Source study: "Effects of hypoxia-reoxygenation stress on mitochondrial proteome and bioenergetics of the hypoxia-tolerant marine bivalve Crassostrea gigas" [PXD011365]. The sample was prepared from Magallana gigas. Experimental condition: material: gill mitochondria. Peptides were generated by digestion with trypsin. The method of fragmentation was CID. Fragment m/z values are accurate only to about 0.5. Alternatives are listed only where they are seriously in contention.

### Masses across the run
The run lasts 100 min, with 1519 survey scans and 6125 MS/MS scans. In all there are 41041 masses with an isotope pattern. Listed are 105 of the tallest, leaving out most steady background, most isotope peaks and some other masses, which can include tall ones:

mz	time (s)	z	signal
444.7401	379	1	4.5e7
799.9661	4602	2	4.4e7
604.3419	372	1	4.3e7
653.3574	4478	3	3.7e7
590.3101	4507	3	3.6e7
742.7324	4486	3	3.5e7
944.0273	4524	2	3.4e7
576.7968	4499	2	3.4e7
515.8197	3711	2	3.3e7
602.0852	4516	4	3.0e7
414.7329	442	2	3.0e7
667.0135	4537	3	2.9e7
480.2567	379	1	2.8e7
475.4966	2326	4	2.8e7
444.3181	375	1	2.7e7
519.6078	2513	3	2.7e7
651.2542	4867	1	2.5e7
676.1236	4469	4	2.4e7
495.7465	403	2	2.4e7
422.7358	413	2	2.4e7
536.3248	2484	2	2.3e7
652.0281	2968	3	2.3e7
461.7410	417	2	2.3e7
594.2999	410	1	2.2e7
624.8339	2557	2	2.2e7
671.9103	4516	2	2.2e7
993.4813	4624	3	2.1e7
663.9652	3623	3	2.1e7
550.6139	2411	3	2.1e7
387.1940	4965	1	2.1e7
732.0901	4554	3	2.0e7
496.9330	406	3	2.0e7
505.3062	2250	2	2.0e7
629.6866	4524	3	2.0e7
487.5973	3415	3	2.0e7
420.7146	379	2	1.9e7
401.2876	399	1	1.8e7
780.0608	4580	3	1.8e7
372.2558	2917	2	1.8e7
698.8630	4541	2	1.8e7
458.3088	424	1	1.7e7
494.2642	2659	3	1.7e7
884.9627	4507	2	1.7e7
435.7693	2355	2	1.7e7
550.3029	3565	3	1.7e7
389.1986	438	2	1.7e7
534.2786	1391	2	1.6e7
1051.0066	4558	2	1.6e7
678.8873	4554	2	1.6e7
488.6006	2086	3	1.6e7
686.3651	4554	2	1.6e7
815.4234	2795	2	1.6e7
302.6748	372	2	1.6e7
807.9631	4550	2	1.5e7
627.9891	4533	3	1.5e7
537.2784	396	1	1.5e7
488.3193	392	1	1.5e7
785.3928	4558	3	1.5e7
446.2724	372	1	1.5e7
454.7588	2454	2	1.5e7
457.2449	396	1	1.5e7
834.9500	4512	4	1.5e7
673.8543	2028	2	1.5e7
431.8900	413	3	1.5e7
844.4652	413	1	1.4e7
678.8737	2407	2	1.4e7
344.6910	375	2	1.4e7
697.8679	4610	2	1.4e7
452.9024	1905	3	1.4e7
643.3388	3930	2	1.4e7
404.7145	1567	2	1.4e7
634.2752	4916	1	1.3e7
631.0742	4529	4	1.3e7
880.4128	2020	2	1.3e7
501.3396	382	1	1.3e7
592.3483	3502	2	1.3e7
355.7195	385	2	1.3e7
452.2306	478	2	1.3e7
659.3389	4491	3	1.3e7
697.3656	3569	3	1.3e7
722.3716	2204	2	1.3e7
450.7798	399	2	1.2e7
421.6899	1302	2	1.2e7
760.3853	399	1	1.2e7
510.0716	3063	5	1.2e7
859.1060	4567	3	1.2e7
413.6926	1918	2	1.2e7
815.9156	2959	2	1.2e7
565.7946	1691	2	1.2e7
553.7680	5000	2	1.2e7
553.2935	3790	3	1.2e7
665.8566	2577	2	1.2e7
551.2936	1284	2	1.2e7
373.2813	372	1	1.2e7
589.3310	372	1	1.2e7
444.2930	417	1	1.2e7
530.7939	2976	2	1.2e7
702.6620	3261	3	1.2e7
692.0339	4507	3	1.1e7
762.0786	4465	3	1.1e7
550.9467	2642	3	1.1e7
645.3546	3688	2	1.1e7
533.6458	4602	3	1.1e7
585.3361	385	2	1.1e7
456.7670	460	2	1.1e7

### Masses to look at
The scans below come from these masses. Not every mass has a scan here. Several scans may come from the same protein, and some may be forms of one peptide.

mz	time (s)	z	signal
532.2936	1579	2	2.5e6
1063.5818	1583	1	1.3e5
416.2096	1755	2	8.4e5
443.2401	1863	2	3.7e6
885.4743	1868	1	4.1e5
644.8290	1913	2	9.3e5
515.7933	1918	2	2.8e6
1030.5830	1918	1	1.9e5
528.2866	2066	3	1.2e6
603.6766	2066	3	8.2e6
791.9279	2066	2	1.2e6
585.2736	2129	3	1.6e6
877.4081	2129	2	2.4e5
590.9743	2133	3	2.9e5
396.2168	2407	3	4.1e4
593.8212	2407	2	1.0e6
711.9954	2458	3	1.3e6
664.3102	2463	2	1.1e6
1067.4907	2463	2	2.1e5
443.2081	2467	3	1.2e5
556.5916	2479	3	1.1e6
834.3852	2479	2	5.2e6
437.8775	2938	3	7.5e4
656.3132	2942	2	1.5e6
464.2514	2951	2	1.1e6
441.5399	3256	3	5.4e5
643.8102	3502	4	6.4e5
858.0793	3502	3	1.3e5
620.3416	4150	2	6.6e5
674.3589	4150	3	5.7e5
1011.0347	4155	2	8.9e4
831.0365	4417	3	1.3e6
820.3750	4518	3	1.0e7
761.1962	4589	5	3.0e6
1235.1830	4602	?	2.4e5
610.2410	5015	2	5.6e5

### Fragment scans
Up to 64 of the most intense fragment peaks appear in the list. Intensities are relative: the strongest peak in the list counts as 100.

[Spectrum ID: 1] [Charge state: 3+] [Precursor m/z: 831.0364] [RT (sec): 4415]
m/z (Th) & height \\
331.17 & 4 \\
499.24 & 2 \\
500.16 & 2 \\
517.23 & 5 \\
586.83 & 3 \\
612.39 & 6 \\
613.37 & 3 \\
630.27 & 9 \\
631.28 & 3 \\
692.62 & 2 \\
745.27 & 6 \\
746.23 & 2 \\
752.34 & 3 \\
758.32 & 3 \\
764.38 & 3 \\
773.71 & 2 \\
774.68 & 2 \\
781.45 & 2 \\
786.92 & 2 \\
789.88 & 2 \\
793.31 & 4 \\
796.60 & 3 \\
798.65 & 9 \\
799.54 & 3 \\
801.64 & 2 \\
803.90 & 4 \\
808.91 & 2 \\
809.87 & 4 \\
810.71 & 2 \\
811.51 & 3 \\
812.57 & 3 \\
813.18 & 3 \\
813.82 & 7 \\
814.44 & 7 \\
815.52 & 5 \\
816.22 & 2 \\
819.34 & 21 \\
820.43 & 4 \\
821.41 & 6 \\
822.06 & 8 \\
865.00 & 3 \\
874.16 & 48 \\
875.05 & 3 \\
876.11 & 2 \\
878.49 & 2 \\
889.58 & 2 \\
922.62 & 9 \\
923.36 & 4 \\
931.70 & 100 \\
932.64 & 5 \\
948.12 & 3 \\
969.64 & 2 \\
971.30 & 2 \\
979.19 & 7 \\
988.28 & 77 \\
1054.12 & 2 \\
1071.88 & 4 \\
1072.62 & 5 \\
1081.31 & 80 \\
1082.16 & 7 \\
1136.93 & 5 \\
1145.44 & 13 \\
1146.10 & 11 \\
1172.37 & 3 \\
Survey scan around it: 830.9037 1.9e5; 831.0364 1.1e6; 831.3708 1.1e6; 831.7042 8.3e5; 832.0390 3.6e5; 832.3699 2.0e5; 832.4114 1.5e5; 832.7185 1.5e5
Sequence: NSEWLDSPW[Dioxidation]GDFFVNKDQM[Oxidation]K, probability 35% / another sequence or form, probability 65%
From: 2-oxoglutarate dehydrogenase, mitochondrial (A0A8W8HLX2, Magallana gigas), if the peptide is right
Assigned peaks: 331.17 is b3+, 499.24 is b4-H2O+, 500.16 is b4-NH3+, 517.23 is b4+, 630.27 is b5+, 631.28 is b5+ isotope, 745.27 is b6+, 746.23 is b6+ isotope, 798.65 is b13-H2O++, 874.16 is y14++, 878.49 is y7+, 922.62 is y15-H2O++, 931.70 is y15++, 988.28 is y16++, 1081.31 is y17++, 1145.44 is y18++

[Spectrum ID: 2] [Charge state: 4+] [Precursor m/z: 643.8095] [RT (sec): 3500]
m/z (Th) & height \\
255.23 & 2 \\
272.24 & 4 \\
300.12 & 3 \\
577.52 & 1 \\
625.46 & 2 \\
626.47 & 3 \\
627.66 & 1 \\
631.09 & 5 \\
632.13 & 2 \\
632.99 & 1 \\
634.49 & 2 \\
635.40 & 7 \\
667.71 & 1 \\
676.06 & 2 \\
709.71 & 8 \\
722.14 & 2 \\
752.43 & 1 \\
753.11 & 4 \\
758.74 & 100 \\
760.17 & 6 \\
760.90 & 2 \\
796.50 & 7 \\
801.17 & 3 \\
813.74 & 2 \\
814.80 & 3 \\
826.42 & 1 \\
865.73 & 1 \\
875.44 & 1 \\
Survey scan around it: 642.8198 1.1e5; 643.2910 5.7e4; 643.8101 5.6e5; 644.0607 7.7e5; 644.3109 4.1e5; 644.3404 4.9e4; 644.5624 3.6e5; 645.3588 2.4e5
Sequence: WIFTDRQGNEKEIESNEYWK, probability 90%
From: Ig-like domain-containing protein (A0A8W8NE56, Magallana gigas)
Assigned peaks: 272.24 is a2+, 300.12 is b2+, 625.46 is y4+, 635.40 is a5+, 709.71 is y17+++, 753.11 is b12++, 758.74 is y18+++

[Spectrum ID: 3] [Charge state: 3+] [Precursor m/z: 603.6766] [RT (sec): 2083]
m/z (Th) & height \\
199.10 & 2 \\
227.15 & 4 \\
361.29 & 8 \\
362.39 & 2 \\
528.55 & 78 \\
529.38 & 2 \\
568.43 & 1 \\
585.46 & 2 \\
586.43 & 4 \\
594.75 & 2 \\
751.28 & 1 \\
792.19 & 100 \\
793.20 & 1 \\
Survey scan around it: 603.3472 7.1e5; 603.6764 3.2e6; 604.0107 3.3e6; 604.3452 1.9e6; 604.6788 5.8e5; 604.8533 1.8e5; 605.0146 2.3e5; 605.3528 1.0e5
Sequence: IIPETGIATEKPQGVQK, probability 60% / another sequence or form, probability 40%
From: 2-oxoglutarate dehydrogenase, mitochondrial (A0A8W8HLX2, Magallana gigas), if the peptide is right
Assigned peaks: 199.10 is a2+, 227.15 is b2+, 528.55 is y15+++, 792.19 is y15++

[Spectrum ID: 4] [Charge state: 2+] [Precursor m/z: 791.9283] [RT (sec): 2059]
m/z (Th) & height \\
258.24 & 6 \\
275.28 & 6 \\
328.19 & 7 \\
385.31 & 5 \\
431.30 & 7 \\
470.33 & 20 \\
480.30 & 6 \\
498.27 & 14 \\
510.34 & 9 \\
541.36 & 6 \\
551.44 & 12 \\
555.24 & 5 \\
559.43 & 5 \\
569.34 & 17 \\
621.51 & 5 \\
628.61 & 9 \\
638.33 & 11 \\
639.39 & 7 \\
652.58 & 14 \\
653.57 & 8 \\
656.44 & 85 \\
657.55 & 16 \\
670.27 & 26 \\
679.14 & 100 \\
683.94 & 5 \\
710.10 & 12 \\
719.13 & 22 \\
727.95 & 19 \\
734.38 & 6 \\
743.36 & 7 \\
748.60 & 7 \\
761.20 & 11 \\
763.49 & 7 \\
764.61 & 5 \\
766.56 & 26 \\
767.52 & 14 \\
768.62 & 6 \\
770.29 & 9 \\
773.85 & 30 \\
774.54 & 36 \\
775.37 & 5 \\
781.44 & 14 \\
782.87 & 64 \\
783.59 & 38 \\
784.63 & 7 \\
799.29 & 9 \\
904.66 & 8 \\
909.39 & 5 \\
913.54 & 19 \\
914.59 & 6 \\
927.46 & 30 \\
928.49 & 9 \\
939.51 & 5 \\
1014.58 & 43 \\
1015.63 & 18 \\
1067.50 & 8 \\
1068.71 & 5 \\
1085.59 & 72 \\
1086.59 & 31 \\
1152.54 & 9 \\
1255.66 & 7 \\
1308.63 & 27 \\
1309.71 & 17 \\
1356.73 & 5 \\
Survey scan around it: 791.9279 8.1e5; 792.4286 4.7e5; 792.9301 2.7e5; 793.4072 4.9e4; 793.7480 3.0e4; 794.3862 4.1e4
Sequence: PETGIATEKPQGVQK, probability 99%
From: 2-oxoglutarate dehydrogenase, mitochondrial (A0A8W8HLX2, Magallana gigas)
Assigned peaks: 258.24 is y2-NH3+, 275.28 is y2+, 328.19 is b3+, 385.31 is b4+, 431.30 is y4+, 470.33 is a5+, 480.30 is b5-H2O+, 498.27 is b5+, 551.44 is b6-H2O+, 559.43 is y5+, 569.34 is b6+, 628.61 is y12++, 638.33 is y6-H2O+, 656.44 is y6+, 657.55 is y6+ isotope, 670.27 is b7+, 679.14 is y13++, 719.13 is b14++, 734.38 is y14-H2O++, 743.36 is y14++, 781.44 is b8-H2O+, 782.87 is parent-H2O++, 799.29 is b8+, 909.39 is b9-H2O+, 913.54 is y8+, 914.59 is y8+ isotope, 927.46 is b9+, 928.49 is b9+ isotope, 1014.58 is y9+, 1015.63 is y9+ isotope, 1067.50 is y10-H2O+, 1085.59 is y10+, 1086.59 is y10+ isotope, 1152.54 is b11+, 1255.66 is y12+, 1308.63 is b13+, 1309.71 is b13+ isotope, 1356.73 is y13+

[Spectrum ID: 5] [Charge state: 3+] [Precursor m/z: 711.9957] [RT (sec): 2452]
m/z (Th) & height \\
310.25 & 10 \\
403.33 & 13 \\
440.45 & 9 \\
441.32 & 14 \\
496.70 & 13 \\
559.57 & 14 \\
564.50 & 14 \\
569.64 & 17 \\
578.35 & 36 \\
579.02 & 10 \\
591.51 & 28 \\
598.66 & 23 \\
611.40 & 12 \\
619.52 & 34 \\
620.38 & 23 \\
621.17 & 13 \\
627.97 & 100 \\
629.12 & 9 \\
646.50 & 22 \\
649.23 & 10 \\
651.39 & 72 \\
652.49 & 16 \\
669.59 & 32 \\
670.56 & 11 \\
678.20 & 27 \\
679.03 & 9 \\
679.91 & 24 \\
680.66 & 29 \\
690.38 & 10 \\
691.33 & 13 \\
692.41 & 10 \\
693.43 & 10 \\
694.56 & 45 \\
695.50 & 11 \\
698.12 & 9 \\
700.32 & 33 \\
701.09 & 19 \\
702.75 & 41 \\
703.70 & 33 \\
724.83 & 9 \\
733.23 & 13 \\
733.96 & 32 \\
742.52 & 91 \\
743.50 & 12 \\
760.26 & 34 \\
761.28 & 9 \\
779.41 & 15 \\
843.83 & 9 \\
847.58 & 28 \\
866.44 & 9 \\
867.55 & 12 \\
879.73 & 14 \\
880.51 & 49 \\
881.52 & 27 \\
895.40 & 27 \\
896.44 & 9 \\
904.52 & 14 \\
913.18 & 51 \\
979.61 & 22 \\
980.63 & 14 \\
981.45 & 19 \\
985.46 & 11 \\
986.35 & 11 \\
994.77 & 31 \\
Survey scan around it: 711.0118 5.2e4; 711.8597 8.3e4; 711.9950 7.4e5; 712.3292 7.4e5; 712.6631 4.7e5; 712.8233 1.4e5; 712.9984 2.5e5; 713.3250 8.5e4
Sequence: NGHNENDNPYVTQPIMYK, probability 99%
From: 2-oxoglutarate dehydrogenase, mitochondrial (A0A8W8HLX2, Magallana gigas)
Assigned peaks: 310.25 is y2+, 441.32 is y3+, 496.70 is b9++, 578.35 is b10++, 627.97 is b11++, 651.39 is y5+, 652.49 is y5+ isotope, 742.52 is b13++, 779.41 is y6+, 847.58 is b15++ or y14-H2O++, 880.51 is y7+, 881.52 is y7+ isotope, 895.40 is b8+, 896.44 is b8+ isotope, 913.18 is b16++, 979.61 is y8+, 980.63 is y8+ isotope, 994.77 is b17++

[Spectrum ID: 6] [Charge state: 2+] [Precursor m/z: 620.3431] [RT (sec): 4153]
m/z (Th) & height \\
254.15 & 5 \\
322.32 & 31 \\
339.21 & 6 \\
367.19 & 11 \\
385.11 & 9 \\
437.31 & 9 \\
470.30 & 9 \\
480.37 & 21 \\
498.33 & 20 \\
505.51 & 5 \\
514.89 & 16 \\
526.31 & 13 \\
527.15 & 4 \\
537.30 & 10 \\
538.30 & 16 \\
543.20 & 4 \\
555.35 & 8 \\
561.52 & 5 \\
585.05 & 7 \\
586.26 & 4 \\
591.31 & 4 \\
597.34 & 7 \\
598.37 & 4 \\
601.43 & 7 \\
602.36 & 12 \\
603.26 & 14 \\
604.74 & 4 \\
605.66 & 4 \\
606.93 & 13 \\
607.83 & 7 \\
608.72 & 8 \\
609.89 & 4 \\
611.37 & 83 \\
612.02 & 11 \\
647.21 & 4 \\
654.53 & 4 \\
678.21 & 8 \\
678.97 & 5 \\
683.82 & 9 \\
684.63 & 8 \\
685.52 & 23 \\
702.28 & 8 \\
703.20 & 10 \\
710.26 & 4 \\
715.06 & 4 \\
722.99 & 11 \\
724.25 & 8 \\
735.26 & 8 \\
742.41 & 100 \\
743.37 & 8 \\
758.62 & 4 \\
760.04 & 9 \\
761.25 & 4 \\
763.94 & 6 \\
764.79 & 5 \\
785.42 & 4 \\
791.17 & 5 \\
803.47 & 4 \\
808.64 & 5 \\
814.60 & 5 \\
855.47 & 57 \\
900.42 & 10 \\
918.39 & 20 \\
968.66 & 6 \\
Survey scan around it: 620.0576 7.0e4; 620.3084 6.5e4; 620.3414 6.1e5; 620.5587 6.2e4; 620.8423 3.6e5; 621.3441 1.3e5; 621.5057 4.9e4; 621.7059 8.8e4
Sequence: LGTIIGFTDFR, probability 99%
From: Carboxylesterase type B domain-containing protein (A0A8W8NP29, Magallana gigas)
Assigned peaks: 254.15 is b3-H2O+, 322.32 is y2+, 367.19 is b4-H2O+, 385.11 is b4+, 437.31 is y3+, 480.37 is b5-H2O+, 498.33 is b5+, 537.30 is b6-H2O+, 538.30 is y4+, 555.35 is b6+, 611.37 is parent-H2O++, 685.52 is y5+, 742.41 is y6+, 743.37 is y6+ isotope, 785.42 is b8-H2O+, 803.47 is b8+, 855.47 is y7+, 900.42 is b9-H2O+, 918.39 is b9+, 968.66 is y8+

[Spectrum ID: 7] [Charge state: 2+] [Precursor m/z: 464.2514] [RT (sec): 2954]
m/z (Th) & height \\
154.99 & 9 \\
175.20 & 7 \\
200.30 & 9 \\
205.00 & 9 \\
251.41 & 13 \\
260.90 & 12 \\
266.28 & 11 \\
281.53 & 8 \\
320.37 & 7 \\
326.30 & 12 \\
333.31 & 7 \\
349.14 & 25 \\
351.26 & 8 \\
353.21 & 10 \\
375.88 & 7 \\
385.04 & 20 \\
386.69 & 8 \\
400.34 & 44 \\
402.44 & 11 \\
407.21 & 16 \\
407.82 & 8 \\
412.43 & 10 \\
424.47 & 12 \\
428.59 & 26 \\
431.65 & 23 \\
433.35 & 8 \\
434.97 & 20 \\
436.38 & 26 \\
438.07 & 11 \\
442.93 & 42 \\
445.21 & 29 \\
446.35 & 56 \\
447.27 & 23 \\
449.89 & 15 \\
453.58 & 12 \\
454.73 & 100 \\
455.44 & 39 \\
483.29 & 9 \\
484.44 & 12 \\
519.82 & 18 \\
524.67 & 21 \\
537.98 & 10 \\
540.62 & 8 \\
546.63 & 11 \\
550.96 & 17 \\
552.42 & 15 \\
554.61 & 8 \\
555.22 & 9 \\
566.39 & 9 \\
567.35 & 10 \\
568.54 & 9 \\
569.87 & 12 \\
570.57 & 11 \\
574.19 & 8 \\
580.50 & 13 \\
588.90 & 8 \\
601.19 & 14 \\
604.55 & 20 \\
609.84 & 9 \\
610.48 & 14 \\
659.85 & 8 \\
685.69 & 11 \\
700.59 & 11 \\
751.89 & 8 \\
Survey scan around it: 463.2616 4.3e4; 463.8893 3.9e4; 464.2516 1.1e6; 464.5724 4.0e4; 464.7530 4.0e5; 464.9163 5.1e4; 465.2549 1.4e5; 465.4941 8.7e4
Sequence: no confident match

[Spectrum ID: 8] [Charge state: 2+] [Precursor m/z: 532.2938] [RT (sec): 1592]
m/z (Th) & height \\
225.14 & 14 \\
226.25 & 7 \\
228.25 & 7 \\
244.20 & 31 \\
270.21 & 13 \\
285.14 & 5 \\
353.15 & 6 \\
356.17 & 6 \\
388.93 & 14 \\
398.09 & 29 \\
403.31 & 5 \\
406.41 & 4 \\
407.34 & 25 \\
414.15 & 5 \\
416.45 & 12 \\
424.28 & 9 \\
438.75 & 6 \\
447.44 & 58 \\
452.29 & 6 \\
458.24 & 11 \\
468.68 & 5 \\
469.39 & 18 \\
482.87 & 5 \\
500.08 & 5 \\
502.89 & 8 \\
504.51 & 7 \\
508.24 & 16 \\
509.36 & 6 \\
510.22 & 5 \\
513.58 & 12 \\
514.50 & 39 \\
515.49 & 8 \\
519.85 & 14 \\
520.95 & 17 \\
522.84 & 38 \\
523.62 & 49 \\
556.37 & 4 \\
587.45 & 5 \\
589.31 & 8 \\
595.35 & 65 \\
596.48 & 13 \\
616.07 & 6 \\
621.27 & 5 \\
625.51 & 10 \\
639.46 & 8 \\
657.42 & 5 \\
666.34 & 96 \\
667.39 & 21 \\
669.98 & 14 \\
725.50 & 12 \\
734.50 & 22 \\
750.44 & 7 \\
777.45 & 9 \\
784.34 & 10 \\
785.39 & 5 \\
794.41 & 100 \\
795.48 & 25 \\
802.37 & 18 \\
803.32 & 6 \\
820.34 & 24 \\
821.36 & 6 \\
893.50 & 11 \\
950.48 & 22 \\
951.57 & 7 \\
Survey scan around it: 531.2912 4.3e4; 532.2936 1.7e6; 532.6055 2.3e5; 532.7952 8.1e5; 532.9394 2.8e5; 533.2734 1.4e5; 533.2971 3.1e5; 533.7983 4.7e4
Sequence: LGVQASTYPK, probability 99%
From: 2-oxoglutarate dehydrogenase, mitochondrial (A0A8W8HLX2, Magallana gigas)
Assigned peaks: 244.20 is y2+, 270.21 is b3+, 407.34 is y3+, 447.44 is y8++, 452.29 is b5-NH3+, 469.39 is b5+, 508.24 is y4+, 509.36 is y4+ isotope, 523.62 is parent-H2O++, 556.37 is b6+, 595.35 is y5+, 596.48 is y5+ isotope, 639.46 is b7-H2O+, 657.42 is b7+, 666.34 is y6+, 667.39 is y6+ isotope, 794.41 is y7+, 795.48 is y7+ isotope, 802.37 is b8-H2O+, 820.34 is b8+, 821.36 is b8+ isotope, 893.50 is y8+, 950.48 is y9+, 951.57 is y9+ isotope

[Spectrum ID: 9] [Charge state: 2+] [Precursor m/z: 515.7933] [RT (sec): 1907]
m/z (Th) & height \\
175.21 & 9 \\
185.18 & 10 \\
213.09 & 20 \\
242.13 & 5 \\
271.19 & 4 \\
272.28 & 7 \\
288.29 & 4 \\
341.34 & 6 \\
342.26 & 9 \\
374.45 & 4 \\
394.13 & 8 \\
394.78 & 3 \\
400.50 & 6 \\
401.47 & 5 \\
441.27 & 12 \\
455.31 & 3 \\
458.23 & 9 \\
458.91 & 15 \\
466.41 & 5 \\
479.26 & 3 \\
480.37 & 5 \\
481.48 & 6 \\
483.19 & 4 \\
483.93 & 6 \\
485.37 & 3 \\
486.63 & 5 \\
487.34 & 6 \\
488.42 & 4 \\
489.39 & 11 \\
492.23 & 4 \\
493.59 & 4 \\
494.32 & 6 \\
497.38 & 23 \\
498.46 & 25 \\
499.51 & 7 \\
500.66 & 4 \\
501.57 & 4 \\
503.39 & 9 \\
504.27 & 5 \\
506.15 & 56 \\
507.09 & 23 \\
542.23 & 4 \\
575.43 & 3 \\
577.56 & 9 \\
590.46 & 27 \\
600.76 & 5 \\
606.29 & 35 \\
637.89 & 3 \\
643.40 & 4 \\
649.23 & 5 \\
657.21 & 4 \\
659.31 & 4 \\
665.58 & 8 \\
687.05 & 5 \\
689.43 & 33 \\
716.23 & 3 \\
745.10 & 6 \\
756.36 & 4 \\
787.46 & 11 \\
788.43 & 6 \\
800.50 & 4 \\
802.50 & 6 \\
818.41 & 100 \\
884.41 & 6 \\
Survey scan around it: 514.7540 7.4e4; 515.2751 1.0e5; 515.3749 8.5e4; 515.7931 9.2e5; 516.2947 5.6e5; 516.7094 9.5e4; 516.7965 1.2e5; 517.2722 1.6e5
Sequence: VLEVTDVQK, probability 99%
From: Ig-like domain-containing protein (A0A8W8NE56, Magallana gigas)
Assigned peaks: 185.18 is a2+, 213.09 is b2+, 342.26 is b3+, 374.45 is y3+, 441.27 is b4+, 489.39 is y4+, 542.23 is b5+, 590.46 is y5+, 689.43 is y6+, 756.36 is b7+, 800.50 is y7-H2O+, 818.41 is y7+, 884.41 is b8+

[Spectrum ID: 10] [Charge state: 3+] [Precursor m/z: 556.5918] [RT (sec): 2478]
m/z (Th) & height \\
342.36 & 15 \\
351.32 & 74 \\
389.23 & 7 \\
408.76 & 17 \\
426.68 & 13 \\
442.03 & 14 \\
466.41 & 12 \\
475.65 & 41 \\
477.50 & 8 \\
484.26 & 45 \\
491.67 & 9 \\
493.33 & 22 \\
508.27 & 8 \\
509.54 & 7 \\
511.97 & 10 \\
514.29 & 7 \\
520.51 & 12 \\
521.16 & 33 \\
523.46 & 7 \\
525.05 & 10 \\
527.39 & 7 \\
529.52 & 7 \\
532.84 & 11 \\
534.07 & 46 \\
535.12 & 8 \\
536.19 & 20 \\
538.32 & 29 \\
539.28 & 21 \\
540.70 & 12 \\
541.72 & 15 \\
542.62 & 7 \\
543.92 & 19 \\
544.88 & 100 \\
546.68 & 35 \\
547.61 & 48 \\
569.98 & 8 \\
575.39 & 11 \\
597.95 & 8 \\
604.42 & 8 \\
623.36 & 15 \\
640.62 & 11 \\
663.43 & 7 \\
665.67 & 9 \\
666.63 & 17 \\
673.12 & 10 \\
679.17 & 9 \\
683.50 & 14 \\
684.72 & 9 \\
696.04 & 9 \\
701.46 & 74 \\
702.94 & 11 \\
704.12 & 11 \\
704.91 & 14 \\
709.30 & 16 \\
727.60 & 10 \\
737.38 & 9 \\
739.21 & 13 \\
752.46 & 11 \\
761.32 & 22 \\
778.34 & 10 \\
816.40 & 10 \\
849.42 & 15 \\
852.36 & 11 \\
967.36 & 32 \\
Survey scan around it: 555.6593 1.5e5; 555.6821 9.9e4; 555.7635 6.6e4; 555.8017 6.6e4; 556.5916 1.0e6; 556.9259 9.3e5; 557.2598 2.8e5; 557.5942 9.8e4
Sequence: FLQM[Oxidation]SNDDPSQELK, probability 99%
From: 2-oxoglutarate dehydrogenase, mitochondrial (A0A8W8HLX2, Magallana gigas)
Assigned peaks: 351.32 is y6++, 408.76 is y7++, 426.68 is b7++, 466.41 is y8++, 484.26 is b8++, 514.29 is y9-H2O++, 523.46 is y9++, 532.84 is b9++, 536.19 is b4+, 604.42 is y5+, 623.36 is b5+, 640.62 is y11++ or b11++, 701.46 is y6+, 737.38 is b6+, 761.32 is b13++ or y13++, 816.40 is y7+, 852.36 is b7+, 967.36 is b8+

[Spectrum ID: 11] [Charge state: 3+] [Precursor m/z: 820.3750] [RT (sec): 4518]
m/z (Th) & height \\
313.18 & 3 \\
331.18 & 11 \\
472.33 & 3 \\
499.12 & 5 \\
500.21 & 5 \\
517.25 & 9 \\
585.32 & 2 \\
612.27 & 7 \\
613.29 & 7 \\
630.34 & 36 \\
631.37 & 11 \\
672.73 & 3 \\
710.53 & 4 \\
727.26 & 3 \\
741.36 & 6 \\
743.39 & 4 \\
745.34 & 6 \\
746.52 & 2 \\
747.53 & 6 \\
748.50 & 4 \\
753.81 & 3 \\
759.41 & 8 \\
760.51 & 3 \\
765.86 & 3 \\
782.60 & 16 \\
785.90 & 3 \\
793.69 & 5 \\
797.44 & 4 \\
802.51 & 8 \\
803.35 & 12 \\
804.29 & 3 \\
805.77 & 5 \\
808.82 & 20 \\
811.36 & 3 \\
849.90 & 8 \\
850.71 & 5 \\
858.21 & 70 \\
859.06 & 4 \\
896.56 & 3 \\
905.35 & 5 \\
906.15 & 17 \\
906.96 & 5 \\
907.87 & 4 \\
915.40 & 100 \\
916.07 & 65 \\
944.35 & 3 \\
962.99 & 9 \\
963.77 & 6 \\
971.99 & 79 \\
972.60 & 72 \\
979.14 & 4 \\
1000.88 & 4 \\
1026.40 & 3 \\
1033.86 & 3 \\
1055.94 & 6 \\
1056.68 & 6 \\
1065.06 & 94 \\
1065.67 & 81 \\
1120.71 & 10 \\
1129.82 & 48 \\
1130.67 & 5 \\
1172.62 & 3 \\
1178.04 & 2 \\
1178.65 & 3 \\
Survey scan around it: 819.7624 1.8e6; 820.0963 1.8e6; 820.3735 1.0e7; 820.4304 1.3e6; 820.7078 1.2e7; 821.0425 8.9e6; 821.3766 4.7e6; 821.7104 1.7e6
Sequence: NSEWLDSPWGDFFVNKDQM[Oxidation]K, probability 90%
From: 2-oxoglutarate dehydrogenase, mitochondrial (A0A8W8HLX2, Magallana gigas)
Assigned peaks: 313.18 is b3-H2O+, 331.18 is b3+, 500.21 is b4-NH3+, 517.25 is b4+, 612.27 is b5-H2O+, 630.34 is b5+, 631.37 is b5+ isotope, 745.34 is b6+, 746.52 is b6+ isotope, 765.86 is y12++, 782.60 is b13-H2O++ or y19+++, 858.21 is y14++, 915.40 is y15++, 962.99 is y16-H2O++, 971.99 is y16++, 1065.06 is y17++, 1120.71 is y18-H2O++, 1129.82 is y18++

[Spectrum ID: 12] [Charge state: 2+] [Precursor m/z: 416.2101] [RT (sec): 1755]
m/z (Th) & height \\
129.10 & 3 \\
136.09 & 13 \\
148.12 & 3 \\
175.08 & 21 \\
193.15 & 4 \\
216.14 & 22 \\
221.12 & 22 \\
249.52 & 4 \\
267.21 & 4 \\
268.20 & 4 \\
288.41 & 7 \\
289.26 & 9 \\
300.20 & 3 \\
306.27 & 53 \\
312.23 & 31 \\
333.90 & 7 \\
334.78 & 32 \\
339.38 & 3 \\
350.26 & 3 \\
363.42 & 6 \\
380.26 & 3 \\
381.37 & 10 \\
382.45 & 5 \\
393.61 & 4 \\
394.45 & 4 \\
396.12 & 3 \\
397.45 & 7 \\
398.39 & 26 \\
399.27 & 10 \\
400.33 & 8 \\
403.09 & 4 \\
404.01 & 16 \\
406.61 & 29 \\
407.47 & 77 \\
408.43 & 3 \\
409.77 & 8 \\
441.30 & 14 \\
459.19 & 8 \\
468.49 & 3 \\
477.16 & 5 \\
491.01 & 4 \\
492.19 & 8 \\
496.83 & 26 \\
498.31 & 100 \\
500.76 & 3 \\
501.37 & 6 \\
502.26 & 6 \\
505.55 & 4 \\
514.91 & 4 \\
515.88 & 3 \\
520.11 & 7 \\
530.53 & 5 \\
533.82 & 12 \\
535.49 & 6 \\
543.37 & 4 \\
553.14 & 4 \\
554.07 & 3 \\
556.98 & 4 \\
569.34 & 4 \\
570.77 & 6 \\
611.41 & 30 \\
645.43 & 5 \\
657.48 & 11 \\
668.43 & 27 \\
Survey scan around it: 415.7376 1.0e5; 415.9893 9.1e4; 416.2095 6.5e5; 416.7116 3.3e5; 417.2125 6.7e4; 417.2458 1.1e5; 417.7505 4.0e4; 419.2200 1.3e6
Sequence: no peptide assigned

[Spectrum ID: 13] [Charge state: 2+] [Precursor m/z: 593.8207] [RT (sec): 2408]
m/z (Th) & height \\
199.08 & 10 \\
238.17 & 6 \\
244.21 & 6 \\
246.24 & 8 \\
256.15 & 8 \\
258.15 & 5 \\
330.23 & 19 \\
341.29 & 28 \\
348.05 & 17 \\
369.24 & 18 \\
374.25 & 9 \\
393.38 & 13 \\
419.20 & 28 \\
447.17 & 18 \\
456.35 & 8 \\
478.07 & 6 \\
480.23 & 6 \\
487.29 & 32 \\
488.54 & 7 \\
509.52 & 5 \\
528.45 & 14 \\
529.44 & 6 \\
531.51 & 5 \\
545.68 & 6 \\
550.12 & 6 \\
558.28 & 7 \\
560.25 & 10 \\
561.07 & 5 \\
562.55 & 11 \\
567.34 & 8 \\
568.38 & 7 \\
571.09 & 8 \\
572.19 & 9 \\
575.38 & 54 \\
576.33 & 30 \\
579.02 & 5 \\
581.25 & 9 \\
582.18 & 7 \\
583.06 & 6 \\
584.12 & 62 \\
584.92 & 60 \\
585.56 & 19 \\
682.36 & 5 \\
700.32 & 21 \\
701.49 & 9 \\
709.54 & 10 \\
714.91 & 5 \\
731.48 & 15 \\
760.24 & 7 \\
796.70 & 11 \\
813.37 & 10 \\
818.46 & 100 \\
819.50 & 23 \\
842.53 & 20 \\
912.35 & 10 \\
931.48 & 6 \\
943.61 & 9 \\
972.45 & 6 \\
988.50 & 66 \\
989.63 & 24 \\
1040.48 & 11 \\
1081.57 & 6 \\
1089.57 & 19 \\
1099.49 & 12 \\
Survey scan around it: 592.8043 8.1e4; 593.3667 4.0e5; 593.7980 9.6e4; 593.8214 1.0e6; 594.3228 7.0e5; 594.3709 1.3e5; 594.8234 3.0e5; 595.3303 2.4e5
Sequence: PTGISEDIVQK, probability 99%
From: 2-oxoglutarate dehydrogenase, mitochondrial (A0A8W8HLX2, Magallana gigas)
Assigned peaks: 199.08 is b2+, 238.17 is b3-H2O+, 256.15 is b3+, 258.15 is y2-NH3+, 341.29 is a4+, 369.24 is b4+, 374.25 is y3+, 456.35 is b5+, 487.29 is y4+, 567.34 is b6-H2O+, 682.36 is b7-H2O+, 700.32 is b7+, 701.49 is b7+ isotope, 731.48 is y6+, 813.37 is b8+, 818.46 is y7+, 819.50 is y7+ isotope, 912.35 is b9+, 931.48 is y8+, 988.50 is y9+, 989.63 is y9+ isotope, 1040.48 is b10+, 1089.57 is y10+

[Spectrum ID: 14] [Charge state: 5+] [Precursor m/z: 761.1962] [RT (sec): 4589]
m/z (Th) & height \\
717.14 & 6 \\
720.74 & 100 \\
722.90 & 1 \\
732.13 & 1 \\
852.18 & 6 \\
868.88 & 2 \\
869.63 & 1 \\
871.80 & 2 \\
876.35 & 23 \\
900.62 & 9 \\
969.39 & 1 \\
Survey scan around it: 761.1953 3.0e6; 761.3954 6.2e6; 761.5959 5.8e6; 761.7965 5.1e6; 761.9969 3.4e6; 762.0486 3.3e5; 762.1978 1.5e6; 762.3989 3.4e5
Sequence: FGPPPAPSLHTEYGDLSVTVELVDDVKDAIQHINK, probability 60% / another sequence or form, probability 40%
From: Delta-1-pyrroline-5-carboxylate synthase (A0A8W8IKS0, Magallana gigas), if the peptide is right
Assigned peaks: no assignments

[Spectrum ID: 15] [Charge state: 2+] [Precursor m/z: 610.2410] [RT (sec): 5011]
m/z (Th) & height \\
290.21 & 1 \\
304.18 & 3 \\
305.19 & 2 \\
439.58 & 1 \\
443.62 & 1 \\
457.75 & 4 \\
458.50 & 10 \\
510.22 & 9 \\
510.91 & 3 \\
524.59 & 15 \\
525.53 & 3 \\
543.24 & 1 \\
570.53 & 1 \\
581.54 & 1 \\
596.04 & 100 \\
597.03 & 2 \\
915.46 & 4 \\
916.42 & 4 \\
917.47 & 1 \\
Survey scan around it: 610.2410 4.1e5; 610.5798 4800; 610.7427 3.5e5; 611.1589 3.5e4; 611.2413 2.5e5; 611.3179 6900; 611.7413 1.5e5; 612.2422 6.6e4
Sequence: no peptide assigned

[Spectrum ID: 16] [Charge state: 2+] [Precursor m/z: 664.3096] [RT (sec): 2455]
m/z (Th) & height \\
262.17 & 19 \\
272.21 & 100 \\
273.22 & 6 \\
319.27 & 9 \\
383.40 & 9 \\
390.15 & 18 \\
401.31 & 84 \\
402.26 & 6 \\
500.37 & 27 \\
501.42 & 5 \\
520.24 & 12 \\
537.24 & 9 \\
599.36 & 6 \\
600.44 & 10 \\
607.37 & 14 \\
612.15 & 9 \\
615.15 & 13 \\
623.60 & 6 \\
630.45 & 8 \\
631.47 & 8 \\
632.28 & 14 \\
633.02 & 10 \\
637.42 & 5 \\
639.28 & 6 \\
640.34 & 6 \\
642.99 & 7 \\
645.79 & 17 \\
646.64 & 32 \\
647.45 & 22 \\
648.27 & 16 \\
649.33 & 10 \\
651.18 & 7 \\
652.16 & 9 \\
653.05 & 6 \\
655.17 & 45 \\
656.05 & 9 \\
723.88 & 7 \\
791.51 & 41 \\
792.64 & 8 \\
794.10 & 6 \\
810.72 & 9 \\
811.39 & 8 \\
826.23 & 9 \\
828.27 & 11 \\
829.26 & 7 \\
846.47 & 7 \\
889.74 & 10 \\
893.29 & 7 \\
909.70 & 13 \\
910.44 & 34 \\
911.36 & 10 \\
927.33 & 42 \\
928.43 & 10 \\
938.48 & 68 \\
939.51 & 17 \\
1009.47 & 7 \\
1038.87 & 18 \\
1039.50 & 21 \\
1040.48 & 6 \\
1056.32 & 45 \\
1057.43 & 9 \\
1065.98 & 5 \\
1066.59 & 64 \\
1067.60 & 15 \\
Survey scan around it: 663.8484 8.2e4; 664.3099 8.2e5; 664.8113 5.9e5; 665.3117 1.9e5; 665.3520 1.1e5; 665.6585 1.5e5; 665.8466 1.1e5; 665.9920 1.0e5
Sequence: NM[Oxidation]GAFQYVEPR, probability 99%
From: 2-oxoglutarate dehydrogenase, mitochondrial (A0A8W8HLX2, Magallana gigas)
Assigned peaks: 262.17 is b2+, 272.21 is y2+, 319.27 is b3+, 390.15 is b4+, 401.31 is y3+, 402.26 is y3+ isotope, 500.37 is y4+, 501.42 is y4+ isotope, 520.24 is b5-NH3+, 537.24 is b5+, 607.37 is y10++, 637.42 is a6+, 655.17 is parent-H2O++, 791.51 is y6+, 792.64 is y6+ isotope, 811.39 is b7-NH3+, 828.27 is b7+, 829.26 is b7+ isotope, 910.44 is b8-NH3+, 911.36 is b8-NH3+ isotope, 927.33 is b8+, 928.43 is b8+ isotope, 938.48 is y7+, 939.51 is y7+ isotope, 1009.47 is y8+, 1039.50 is b9-NH3+, 1040.48 is b9-NH3+ isotope, 1066.59 is y9+, 1067.60 is y9+ isotope

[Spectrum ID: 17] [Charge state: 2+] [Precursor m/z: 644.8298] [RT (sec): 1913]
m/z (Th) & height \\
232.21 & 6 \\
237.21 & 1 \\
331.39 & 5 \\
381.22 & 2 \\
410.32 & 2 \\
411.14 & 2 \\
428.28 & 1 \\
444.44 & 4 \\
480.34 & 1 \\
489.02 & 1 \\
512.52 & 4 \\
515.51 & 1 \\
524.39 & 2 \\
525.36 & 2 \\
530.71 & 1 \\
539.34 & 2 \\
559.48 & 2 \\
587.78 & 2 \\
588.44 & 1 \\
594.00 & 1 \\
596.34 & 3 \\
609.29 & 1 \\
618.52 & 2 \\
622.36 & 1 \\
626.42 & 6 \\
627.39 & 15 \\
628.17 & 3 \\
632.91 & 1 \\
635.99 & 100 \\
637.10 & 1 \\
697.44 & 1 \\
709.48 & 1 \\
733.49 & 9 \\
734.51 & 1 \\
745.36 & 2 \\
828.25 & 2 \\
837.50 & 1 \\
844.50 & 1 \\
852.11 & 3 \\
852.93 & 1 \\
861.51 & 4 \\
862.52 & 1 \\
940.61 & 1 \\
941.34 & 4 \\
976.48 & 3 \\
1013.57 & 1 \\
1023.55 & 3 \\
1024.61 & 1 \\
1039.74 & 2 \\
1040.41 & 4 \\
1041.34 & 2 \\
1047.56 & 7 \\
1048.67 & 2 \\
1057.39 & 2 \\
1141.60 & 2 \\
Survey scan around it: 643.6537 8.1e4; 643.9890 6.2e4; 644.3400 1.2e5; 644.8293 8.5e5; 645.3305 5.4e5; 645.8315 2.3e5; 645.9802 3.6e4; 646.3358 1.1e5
Sequence: QIADQSSDIVGR, probability 99%
From: Delta-1-pyrroline-5-carboxylate synthase (A0A8W8IKS0, Magallana gigas)
Assigned peaks: 232.21 is y2+, 331.39 is y3+, 444.44 is y4+, 524.39 is y10++, 559.48 is y5+, 626.42 is b6-NH3+, 635.99 is parent-H2O++, 733.49 is y7+, 734.51 is y7+ isotope, 861.51 is y8+, 862.52 is y8+ isotope, 976.48 is y9+, 1047.56 is y10+, 1048.67 is y10+ isotope

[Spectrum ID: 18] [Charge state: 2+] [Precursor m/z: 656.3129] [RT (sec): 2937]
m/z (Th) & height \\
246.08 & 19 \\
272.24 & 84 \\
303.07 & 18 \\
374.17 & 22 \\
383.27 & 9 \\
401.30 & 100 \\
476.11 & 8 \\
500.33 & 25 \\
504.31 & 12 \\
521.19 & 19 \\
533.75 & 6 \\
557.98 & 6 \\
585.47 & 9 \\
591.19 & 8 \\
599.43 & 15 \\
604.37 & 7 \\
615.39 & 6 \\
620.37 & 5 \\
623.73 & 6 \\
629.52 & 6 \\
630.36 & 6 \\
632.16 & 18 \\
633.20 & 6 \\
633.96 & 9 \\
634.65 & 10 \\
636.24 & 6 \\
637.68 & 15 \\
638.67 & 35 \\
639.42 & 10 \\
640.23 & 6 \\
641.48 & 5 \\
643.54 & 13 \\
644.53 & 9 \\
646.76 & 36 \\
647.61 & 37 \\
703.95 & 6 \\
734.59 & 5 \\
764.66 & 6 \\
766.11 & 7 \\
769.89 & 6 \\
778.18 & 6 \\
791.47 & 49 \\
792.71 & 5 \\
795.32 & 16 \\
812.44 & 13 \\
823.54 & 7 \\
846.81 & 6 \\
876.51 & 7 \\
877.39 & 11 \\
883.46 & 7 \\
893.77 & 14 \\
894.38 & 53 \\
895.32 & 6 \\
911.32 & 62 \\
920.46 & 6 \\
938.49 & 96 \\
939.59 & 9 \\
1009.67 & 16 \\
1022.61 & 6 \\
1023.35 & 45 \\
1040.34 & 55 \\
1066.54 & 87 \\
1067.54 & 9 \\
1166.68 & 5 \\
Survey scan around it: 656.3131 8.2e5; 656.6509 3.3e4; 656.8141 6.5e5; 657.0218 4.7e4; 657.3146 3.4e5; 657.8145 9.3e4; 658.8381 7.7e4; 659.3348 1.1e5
Relative to scan 16, the neutral mass is about 15.99 Da lighter. Shared peaks include scan 16's y2+, y3+, y4+, y6+, y7+, y8+ and y9+. Shifted by that mass: that scan's b2+ to 246.08, b3+ to 303.07, b4+ to 374.17, b5+ to 521.19, b7+ to 812.44.
Sequence: NMGAFQYVEPR, probability 99%
From: 2-oxoglutarate dehydrogenase, mitochondrial (A0A8W8HLX2, Magallana gigas)
Assigned peaks: 246.08 is b2+, 272.24 is y2+, 303.07 is b3+, 374.17 is b4+, 383.27 is y3-H2O+, 401.30 is y3+, 500.33 is y4+, 504.31 is b5-NH3+, 521.19 is b5+, 533.75 is y9++, 599.43 is y10++, 632.16 is b6-NH3+, 633.20 is b6-NH3+ isotope, 647.61 is parent-H2O++, 791.47 is y6+, 795.32 is b7-NH3+, 812.44 is b7+, 883.46 is a8+, 894.38 is b8-NH3+, 895.32 is b8-NH3+ isotope, 911.32 is b8+, 920.46 is y7-H2O+, 938.49 is y7+, 939.59 is y7+ isotope, 1009.67 is y8+, 1022.61 is b9-H2O+, 1040.34 is b9+, 1066.54 is y9+, 1067.54 is y9+ isotope

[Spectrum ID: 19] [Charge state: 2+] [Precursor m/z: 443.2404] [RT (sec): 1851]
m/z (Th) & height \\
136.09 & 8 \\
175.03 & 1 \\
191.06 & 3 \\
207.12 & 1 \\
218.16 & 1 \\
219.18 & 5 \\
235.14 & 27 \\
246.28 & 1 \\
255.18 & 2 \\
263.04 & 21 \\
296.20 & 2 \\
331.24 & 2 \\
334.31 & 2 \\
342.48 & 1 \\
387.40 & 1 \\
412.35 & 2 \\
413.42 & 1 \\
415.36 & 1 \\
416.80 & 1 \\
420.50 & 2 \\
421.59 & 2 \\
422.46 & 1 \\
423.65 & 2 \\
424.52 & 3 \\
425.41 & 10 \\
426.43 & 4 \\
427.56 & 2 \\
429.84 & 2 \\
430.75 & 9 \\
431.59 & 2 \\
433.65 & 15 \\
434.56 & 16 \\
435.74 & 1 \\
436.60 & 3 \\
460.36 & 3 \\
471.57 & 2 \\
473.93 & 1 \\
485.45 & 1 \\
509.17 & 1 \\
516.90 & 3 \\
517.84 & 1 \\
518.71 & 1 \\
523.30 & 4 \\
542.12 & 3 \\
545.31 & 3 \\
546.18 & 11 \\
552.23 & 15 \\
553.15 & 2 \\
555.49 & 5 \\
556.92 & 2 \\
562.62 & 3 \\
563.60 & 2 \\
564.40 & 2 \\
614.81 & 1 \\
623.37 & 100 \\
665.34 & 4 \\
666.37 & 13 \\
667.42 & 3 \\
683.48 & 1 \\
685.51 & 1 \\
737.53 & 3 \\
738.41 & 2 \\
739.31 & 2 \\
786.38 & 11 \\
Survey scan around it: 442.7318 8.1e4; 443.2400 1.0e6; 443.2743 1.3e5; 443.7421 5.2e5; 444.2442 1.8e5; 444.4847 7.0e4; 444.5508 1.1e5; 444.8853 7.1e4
Sequence: VYYEIAK, probability 99%
From: 2-oxoglutarate dehydrogenase, mitochondrial (A0A8W8HLX2, Magallana gigas)
Assigned peaks: 136.09 is immonium Y, 235.14 is a2+, 263.04 is b2+, 434.56 is parent-H2O++, 460.36 is y4+, 555.49 is b4+, 623.37 is y5+, 739.31 is b6+, 786.38 is y6+

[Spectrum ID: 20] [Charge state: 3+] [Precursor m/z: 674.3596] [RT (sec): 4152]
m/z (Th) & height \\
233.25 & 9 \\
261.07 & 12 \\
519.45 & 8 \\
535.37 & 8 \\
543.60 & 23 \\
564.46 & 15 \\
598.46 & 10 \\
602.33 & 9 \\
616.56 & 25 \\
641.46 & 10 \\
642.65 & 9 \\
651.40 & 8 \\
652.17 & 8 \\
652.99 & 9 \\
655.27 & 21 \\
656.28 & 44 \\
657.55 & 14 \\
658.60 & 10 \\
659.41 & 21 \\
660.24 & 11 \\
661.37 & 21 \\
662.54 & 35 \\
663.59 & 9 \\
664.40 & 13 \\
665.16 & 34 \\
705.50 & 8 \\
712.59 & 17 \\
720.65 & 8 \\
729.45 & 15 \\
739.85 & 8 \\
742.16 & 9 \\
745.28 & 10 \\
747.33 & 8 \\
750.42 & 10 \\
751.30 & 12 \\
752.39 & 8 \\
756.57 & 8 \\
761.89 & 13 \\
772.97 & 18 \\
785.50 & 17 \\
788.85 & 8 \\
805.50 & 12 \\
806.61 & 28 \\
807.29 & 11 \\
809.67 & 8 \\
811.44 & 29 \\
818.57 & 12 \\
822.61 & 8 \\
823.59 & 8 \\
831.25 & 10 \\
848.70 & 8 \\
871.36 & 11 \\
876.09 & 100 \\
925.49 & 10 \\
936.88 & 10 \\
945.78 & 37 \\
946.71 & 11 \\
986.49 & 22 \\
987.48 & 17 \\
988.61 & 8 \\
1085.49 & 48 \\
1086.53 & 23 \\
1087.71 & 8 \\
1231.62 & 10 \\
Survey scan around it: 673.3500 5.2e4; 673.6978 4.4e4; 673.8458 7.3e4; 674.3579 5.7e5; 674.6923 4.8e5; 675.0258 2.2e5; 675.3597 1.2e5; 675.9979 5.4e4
Sequence: NGVDLVIDGGKYIISENSK, probability 98%
From: Ig-like domain-containing protein (A0A8W8NE56, Magallana gigas)
Assigned peaks: 564.46 is y5+, 598.46 is y11++ or b6+, 616.56 is b12++, 656.28 is y12++, 659.41 is y6-H2O+, 660.24 is y6-H2O+ isotope, 712.59 is y13++, 720.65 is b14-H2O++, 729.45 is b14++, 761.89 is y14++, 772.97 is b15++, 809.67 is y15-H2O++, 818.57 is y15++, 876.09 is y16++, 925.49 is y17++, 1231.62 is b12+

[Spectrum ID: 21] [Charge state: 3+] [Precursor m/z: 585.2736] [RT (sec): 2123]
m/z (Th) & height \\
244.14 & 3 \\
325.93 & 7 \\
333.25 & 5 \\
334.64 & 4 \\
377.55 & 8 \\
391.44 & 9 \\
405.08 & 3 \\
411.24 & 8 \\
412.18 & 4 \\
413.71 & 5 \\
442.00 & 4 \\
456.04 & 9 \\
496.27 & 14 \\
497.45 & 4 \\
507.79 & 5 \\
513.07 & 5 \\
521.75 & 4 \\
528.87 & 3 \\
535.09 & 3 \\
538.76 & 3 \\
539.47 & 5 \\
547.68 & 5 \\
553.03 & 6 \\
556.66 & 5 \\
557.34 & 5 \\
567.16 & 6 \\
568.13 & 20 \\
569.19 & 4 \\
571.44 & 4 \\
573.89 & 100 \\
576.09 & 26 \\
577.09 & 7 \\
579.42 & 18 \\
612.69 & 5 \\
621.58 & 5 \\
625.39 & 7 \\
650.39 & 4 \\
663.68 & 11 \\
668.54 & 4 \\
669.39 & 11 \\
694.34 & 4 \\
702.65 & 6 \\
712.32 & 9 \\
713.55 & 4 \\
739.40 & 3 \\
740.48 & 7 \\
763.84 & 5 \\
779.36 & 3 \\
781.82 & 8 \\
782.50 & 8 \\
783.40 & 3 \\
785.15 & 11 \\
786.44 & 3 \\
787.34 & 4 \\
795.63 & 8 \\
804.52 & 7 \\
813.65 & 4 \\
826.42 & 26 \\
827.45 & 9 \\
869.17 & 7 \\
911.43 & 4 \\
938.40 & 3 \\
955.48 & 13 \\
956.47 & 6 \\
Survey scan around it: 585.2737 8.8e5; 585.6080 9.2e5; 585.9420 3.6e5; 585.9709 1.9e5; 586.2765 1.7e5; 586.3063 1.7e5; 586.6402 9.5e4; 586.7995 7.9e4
Sequence: QGNEKEIESNEYWK, probability 99%
From: Ig-like domain-containing protein (A0A8W8NE56, Magallana gigas)
Assigned peaks: 333.25 is y2+, 391.44 is b7-H2O++, 411.24 is b4-H2O+, 456.04 is b8-H2O++, 496.27 is y3+, 497.45 is y3+ isotope, 557.34 is b5+, 579.42 is parent-H2O+++, 625.39 is y4+, 663.68 is y10++, 669.39 is b6-NH3+, 739.40 is y5+, 785.15 is y12++, 826.42 is y6+, 827.45 is y6+ isotope, 955.48 is y7+, 956.47 is y7+ isotope

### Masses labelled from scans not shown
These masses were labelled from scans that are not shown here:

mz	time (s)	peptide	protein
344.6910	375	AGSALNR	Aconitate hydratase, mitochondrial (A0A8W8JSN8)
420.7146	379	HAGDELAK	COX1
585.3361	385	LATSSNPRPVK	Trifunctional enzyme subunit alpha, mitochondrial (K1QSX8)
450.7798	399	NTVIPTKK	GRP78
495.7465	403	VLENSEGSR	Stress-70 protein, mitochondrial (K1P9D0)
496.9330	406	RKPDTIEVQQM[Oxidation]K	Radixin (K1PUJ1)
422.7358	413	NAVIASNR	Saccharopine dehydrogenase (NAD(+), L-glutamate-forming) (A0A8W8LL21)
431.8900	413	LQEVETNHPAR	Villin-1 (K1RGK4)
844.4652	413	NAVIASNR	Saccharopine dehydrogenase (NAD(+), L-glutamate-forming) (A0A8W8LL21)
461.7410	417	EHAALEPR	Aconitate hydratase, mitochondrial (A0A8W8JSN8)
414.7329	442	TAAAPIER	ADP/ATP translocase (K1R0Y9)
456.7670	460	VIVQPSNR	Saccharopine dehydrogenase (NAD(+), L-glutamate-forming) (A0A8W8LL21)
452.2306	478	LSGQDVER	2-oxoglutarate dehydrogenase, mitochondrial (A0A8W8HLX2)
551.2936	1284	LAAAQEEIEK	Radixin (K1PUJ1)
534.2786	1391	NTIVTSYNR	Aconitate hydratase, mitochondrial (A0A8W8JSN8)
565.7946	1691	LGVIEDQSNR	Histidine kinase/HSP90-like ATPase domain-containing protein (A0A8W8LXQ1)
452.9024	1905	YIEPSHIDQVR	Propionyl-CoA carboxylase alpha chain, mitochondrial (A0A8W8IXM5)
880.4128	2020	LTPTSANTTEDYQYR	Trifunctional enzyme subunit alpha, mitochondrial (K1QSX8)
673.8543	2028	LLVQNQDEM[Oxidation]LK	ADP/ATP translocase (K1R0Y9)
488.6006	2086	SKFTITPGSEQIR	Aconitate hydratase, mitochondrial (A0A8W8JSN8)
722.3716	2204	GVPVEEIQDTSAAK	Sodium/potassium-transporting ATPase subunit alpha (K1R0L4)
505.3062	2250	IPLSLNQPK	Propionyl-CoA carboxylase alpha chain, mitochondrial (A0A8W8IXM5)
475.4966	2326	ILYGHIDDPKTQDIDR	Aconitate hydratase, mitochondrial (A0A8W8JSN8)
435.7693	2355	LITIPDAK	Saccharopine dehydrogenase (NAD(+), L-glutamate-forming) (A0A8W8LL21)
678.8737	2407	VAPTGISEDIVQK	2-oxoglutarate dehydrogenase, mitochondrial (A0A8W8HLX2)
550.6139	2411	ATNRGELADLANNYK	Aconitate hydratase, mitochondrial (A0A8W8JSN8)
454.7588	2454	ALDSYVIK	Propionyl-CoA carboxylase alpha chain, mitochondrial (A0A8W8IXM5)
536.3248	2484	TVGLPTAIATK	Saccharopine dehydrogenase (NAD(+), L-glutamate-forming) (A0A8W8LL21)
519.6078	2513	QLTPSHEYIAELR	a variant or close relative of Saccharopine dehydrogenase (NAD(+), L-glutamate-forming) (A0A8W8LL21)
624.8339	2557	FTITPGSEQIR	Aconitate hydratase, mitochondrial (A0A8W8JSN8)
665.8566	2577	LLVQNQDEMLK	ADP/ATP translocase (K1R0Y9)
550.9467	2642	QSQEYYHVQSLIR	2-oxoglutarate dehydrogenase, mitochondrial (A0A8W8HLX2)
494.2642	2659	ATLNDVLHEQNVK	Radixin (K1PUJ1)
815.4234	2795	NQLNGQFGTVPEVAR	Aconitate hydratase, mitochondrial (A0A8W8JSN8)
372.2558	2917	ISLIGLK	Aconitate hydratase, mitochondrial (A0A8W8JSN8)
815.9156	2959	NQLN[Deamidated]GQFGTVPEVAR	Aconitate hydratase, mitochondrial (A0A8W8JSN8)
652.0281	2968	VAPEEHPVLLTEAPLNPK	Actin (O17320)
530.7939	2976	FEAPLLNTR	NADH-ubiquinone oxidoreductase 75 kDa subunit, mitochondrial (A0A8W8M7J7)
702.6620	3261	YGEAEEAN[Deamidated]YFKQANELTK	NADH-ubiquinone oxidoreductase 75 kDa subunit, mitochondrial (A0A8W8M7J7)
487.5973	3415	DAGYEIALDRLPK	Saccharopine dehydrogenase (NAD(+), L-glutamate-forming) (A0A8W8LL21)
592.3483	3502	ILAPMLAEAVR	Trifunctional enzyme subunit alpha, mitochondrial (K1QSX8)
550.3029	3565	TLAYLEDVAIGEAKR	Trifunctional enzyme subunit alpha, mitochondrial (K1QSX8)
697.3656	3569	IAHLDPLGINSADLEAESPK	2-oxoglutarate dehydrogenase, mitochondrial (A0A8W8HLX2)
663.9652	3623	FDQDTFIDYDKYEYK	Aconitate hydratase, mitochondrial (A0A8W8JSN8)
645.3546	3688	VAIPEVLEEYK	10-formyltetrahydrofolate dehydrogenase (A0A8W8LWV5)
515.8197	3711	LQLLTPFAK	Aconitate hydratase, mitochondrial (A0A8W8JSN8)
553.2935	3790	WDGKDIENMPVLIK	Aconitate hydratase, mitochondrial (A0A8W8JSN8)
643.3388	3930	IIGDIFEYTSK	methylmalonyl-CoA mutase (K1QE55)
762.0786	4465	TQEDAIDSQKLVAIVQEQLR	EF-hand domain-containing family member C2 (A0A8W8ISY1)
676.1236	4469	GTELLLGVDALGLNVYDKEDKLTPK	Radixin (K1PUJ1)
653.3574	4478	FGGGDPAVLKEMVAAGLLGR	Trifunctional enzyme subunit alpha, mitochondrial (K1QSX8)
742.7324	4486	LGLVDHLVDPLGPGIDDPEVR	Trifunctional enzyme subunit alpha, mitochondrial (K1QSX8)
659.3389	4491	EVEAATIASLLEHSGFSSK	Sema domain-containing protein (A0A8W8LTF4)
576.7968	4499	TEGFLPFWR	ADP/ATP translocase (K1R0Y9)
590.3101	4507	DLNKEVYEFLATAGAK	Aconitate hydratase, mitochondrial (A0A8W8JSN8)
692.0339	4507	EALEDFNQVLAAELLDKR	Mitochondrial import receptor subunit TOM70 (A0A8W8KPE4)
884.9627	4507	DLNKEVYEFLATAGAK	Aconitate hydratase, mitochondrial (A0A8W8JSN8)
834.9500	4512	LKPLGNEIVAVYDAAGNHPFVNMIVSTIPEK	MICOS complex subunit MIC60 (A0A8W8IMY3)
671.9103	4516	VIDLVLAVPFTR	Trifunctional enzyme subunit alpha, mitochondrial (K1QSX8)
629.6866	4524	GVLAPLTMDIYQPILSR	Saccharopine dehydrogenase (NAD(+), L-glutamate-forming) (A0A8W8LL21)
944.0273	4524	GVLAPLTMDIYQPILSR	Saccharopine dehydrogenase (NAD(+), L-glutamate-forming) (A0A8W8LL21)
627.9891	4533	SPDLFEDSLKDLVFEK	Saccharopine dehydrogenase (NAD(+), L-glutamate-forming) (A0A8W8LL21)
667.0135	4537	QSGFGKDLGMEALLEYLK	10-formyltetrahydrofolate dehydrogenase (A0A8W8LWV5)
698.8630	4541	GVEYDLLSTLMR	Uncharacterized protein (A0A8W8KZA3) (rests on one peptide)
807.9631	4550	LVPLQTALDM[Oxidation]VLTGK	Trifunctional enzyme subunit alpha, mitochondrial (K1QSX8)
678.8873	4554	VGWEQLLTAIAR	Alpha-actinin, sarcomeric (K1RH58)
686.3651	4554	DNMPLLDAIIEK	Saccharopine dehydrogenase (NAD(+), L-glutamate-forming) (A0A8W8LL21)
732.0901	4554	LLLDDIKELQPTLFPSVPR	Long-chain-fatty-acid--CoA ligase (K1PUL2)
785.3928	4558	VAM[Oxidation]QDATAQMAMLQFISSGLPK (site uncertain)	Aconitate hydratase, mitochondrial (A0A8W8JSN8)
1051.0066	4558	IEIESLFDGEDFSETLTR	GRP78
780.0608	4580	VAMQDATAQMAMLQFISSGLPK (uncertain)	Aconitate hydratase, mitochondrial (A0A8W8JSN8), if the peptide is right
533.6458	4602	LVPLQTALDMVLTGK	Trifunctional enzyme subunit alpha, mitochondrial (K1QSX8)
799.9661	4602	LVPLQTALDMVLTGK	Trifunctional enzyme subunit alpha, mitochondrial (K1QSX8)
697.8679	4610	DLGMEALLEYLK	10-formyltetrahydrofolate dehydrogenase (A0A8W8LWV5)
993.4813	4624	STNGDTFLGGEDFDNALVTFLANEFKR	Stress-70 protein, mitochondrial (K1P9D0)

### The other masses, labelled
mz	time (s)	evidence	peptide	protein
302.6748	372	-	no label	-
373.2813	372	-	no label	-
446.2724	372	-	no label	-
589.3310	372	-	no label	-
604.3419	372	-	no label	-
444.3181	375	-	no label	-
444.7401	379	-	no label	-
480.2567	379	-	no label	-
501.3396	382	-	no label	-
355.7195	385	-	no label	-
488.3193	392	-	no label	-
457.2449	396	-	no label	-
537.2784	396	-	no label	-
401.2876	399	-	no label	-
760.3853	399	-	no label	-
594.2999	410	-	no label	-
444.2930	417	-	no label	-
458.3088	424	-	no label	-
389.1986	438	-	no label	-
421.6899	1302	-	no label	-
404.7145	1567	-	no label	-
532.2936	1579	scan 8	LGVQASTYPK	2-oxoglutarate dehydrogenase, mitochondrial (A0A8W8HLX2)
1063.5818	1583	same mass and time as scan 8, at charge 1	LGVQASTYPK	2-oxoglutarate dehydrogenase, mitochondrial (A0A8W8HLX2)
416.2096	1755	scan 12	no label	-
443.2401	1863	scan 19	VYYEIAK	2-oxoglutarate dehydrogenase, mitochondrial (A0A8W8HLX2)
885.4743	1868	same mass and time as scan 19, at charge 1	VYYEIAK	2-oxoglutarate dehydrogenase, mitochondrial (A0A8W8HLX2)
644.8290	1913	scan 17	QIADQSSDIVGR	Delta-1-pyrroline-5-carboxylate synthase (A0A8W8IKS0)
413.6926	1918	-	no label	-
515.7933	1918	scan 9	VLEVTDVQK	Ig-like domain-containing protein (A0A8W8NE56)
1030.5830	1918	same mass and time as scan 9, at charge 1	VLEVTDVQK	Ig-like domain-containing protein (A0A8W8NE56)
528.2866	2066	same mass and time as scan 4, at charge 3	PETGIATEKPQGVQK	2-oxoglutarate dehydrogenase, mitochondrial (A0A8W8HLX2)
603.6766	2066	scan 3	IIPETGIATEKPQGVQK (uncertain)	2-oxoglutarate dehydrogenase, mitochondrial (A0A8W8HLX2), if the peptide is right
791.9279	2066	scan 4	PETGIATEKPQGVQK	2-oxoglutarate dehydrogenase, mitochondrial (A0A8W8HLX2)
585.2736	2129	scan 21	QGNEKEIESNEYWK	Ig-like domain-containing protein (A0A8W8NE56)
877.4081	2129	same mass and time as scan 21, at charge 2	QGNEKEIESNEYWK	Ig-like domain-containing protein (A0A8W8NE56)
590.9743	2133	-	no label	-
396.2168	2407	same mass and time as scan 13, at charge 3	PTGISEDIVQK	2-oxoglutarate dehydrogenase, mitochondrial (A0A8W8HLX2)
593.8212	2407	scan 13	PTGISEDIVQK	2-oxoglutarate dehydrogenase, mitochondrial (A0A8W8HLX2)
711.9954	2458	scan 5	NGHNENDNPYVTQPIMYK	2-oxoglutarate dehydrogenase, mitochondrial (A0A8W8HLX2)
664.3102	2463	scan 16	NM[Oxidation]GAFQYVEPR	2-oxoglutarate dehydrogenase, mitochondrial (A0A8W8HLX2)
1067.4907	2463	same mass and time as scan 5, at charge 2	NGHNENDNPYVTQPIMYK	2-oxoglutarate dehydrogenase, mitochondrial (A0A8W8HLX2)
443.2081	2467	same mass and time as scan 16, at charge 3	NM[Oxidation]GAFQYVEPR	2-oxoglutarate dehydrogenase, mitochondrial (A0A8W8HLX2)
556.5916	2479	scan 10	FLQM[Oxidation]SNDDPSQELK	2-oxoglutarate dehydrogenase, mitochondrial (A0A8W8HLX2)
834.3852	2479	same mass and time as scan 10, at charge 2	FLQM[Oxidation]SNDDPSQELK	2-oxoglutarate dehydrogenase, mitochondrial (A0A8W8HLX2)
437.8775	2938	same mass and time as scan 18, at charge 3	NMGAFQYVEPR	2-oxoglutarate dehydrogenase, mitochondrial (A0A8W8HLX2)
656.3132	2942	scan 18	NMGAFQYVEPR	2-oxoglutarate dehydrogenase, mitochondrial (A0A8W8HLX2)
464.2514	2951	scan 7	no label	-
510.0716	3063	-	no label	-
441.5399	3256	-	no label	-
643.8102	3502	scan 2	WIFTDRQGNEKEIESNEYWK	Ig-like domain-containing protein (A0A8W8NE56)
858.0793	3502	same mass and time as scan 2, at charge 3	WIFTDRQGNEKEIESNEYWK	Ig-like domain-containing protein (A0A8W8NE56)
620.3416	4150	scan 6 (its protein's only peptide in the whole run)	LGTIIGFTDFR	Carboxylesterase type B domain-containing protein (A0A8W8NP29) (rests on one peptide)
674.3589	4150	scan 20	NGVDLVIDGGKYIISENSK	Ig-like domain-containing protein (A0A8W8NE56)
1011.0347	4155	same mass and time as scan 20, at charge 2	NGVDLVIDGGKYIISENSK	Ig-like domain-containing protein (A0A8W8NE56)
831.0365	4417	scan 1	NSEWLDSPW[Dioxidation]GDFFVNKDQM[Oxidation]K (only a guess)	2-oxoglutarate dehydrogenase, mitochondrial (A0A8W8HLX2), if the peptide is right
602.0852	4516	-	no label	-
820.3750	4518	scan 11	NSEWLDSPWGDFFVNKDQM[Oxidation]K	2-oxoglutarate dehydrogenase, mitochondrial (A0A8W8HLX2)
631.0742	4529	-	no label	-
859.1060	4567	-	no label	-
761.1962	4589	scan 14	FGPPPAPSLHTEYGDLSVTVELVDDVKDAIQHINK (uncertain)	Delta-1-pyrroline-5-carboxylate synthase (A0A8W8IKS0), if the peptide is right
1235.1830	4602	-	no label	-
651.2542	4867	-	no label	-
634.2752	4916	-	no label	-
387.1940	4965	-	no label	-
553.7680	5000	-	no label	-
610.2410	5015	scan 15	no label	-

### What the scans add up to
- Scans 2, 9, 20 and 21: 4 peptides of Ig-like domain-containing protein (A0A8W8NE56, Magallana gigas). These scans cover residues 366-393 and 459-478 of its 730 residues.
- Scans 4, 5, 8, 10, 11, 13, 16, 18 and 19: 8 peptides of 2-oxoglutarate dehydrogenase, mitochondrial (A0A8W8HLX2, Magallana gigas). These scans cover residues 483-500, 553-572, 575-595, 771-784, 858-872, 880-886 and 934-944 of its 1287 residues. Scans 1 and 3 may belong here too.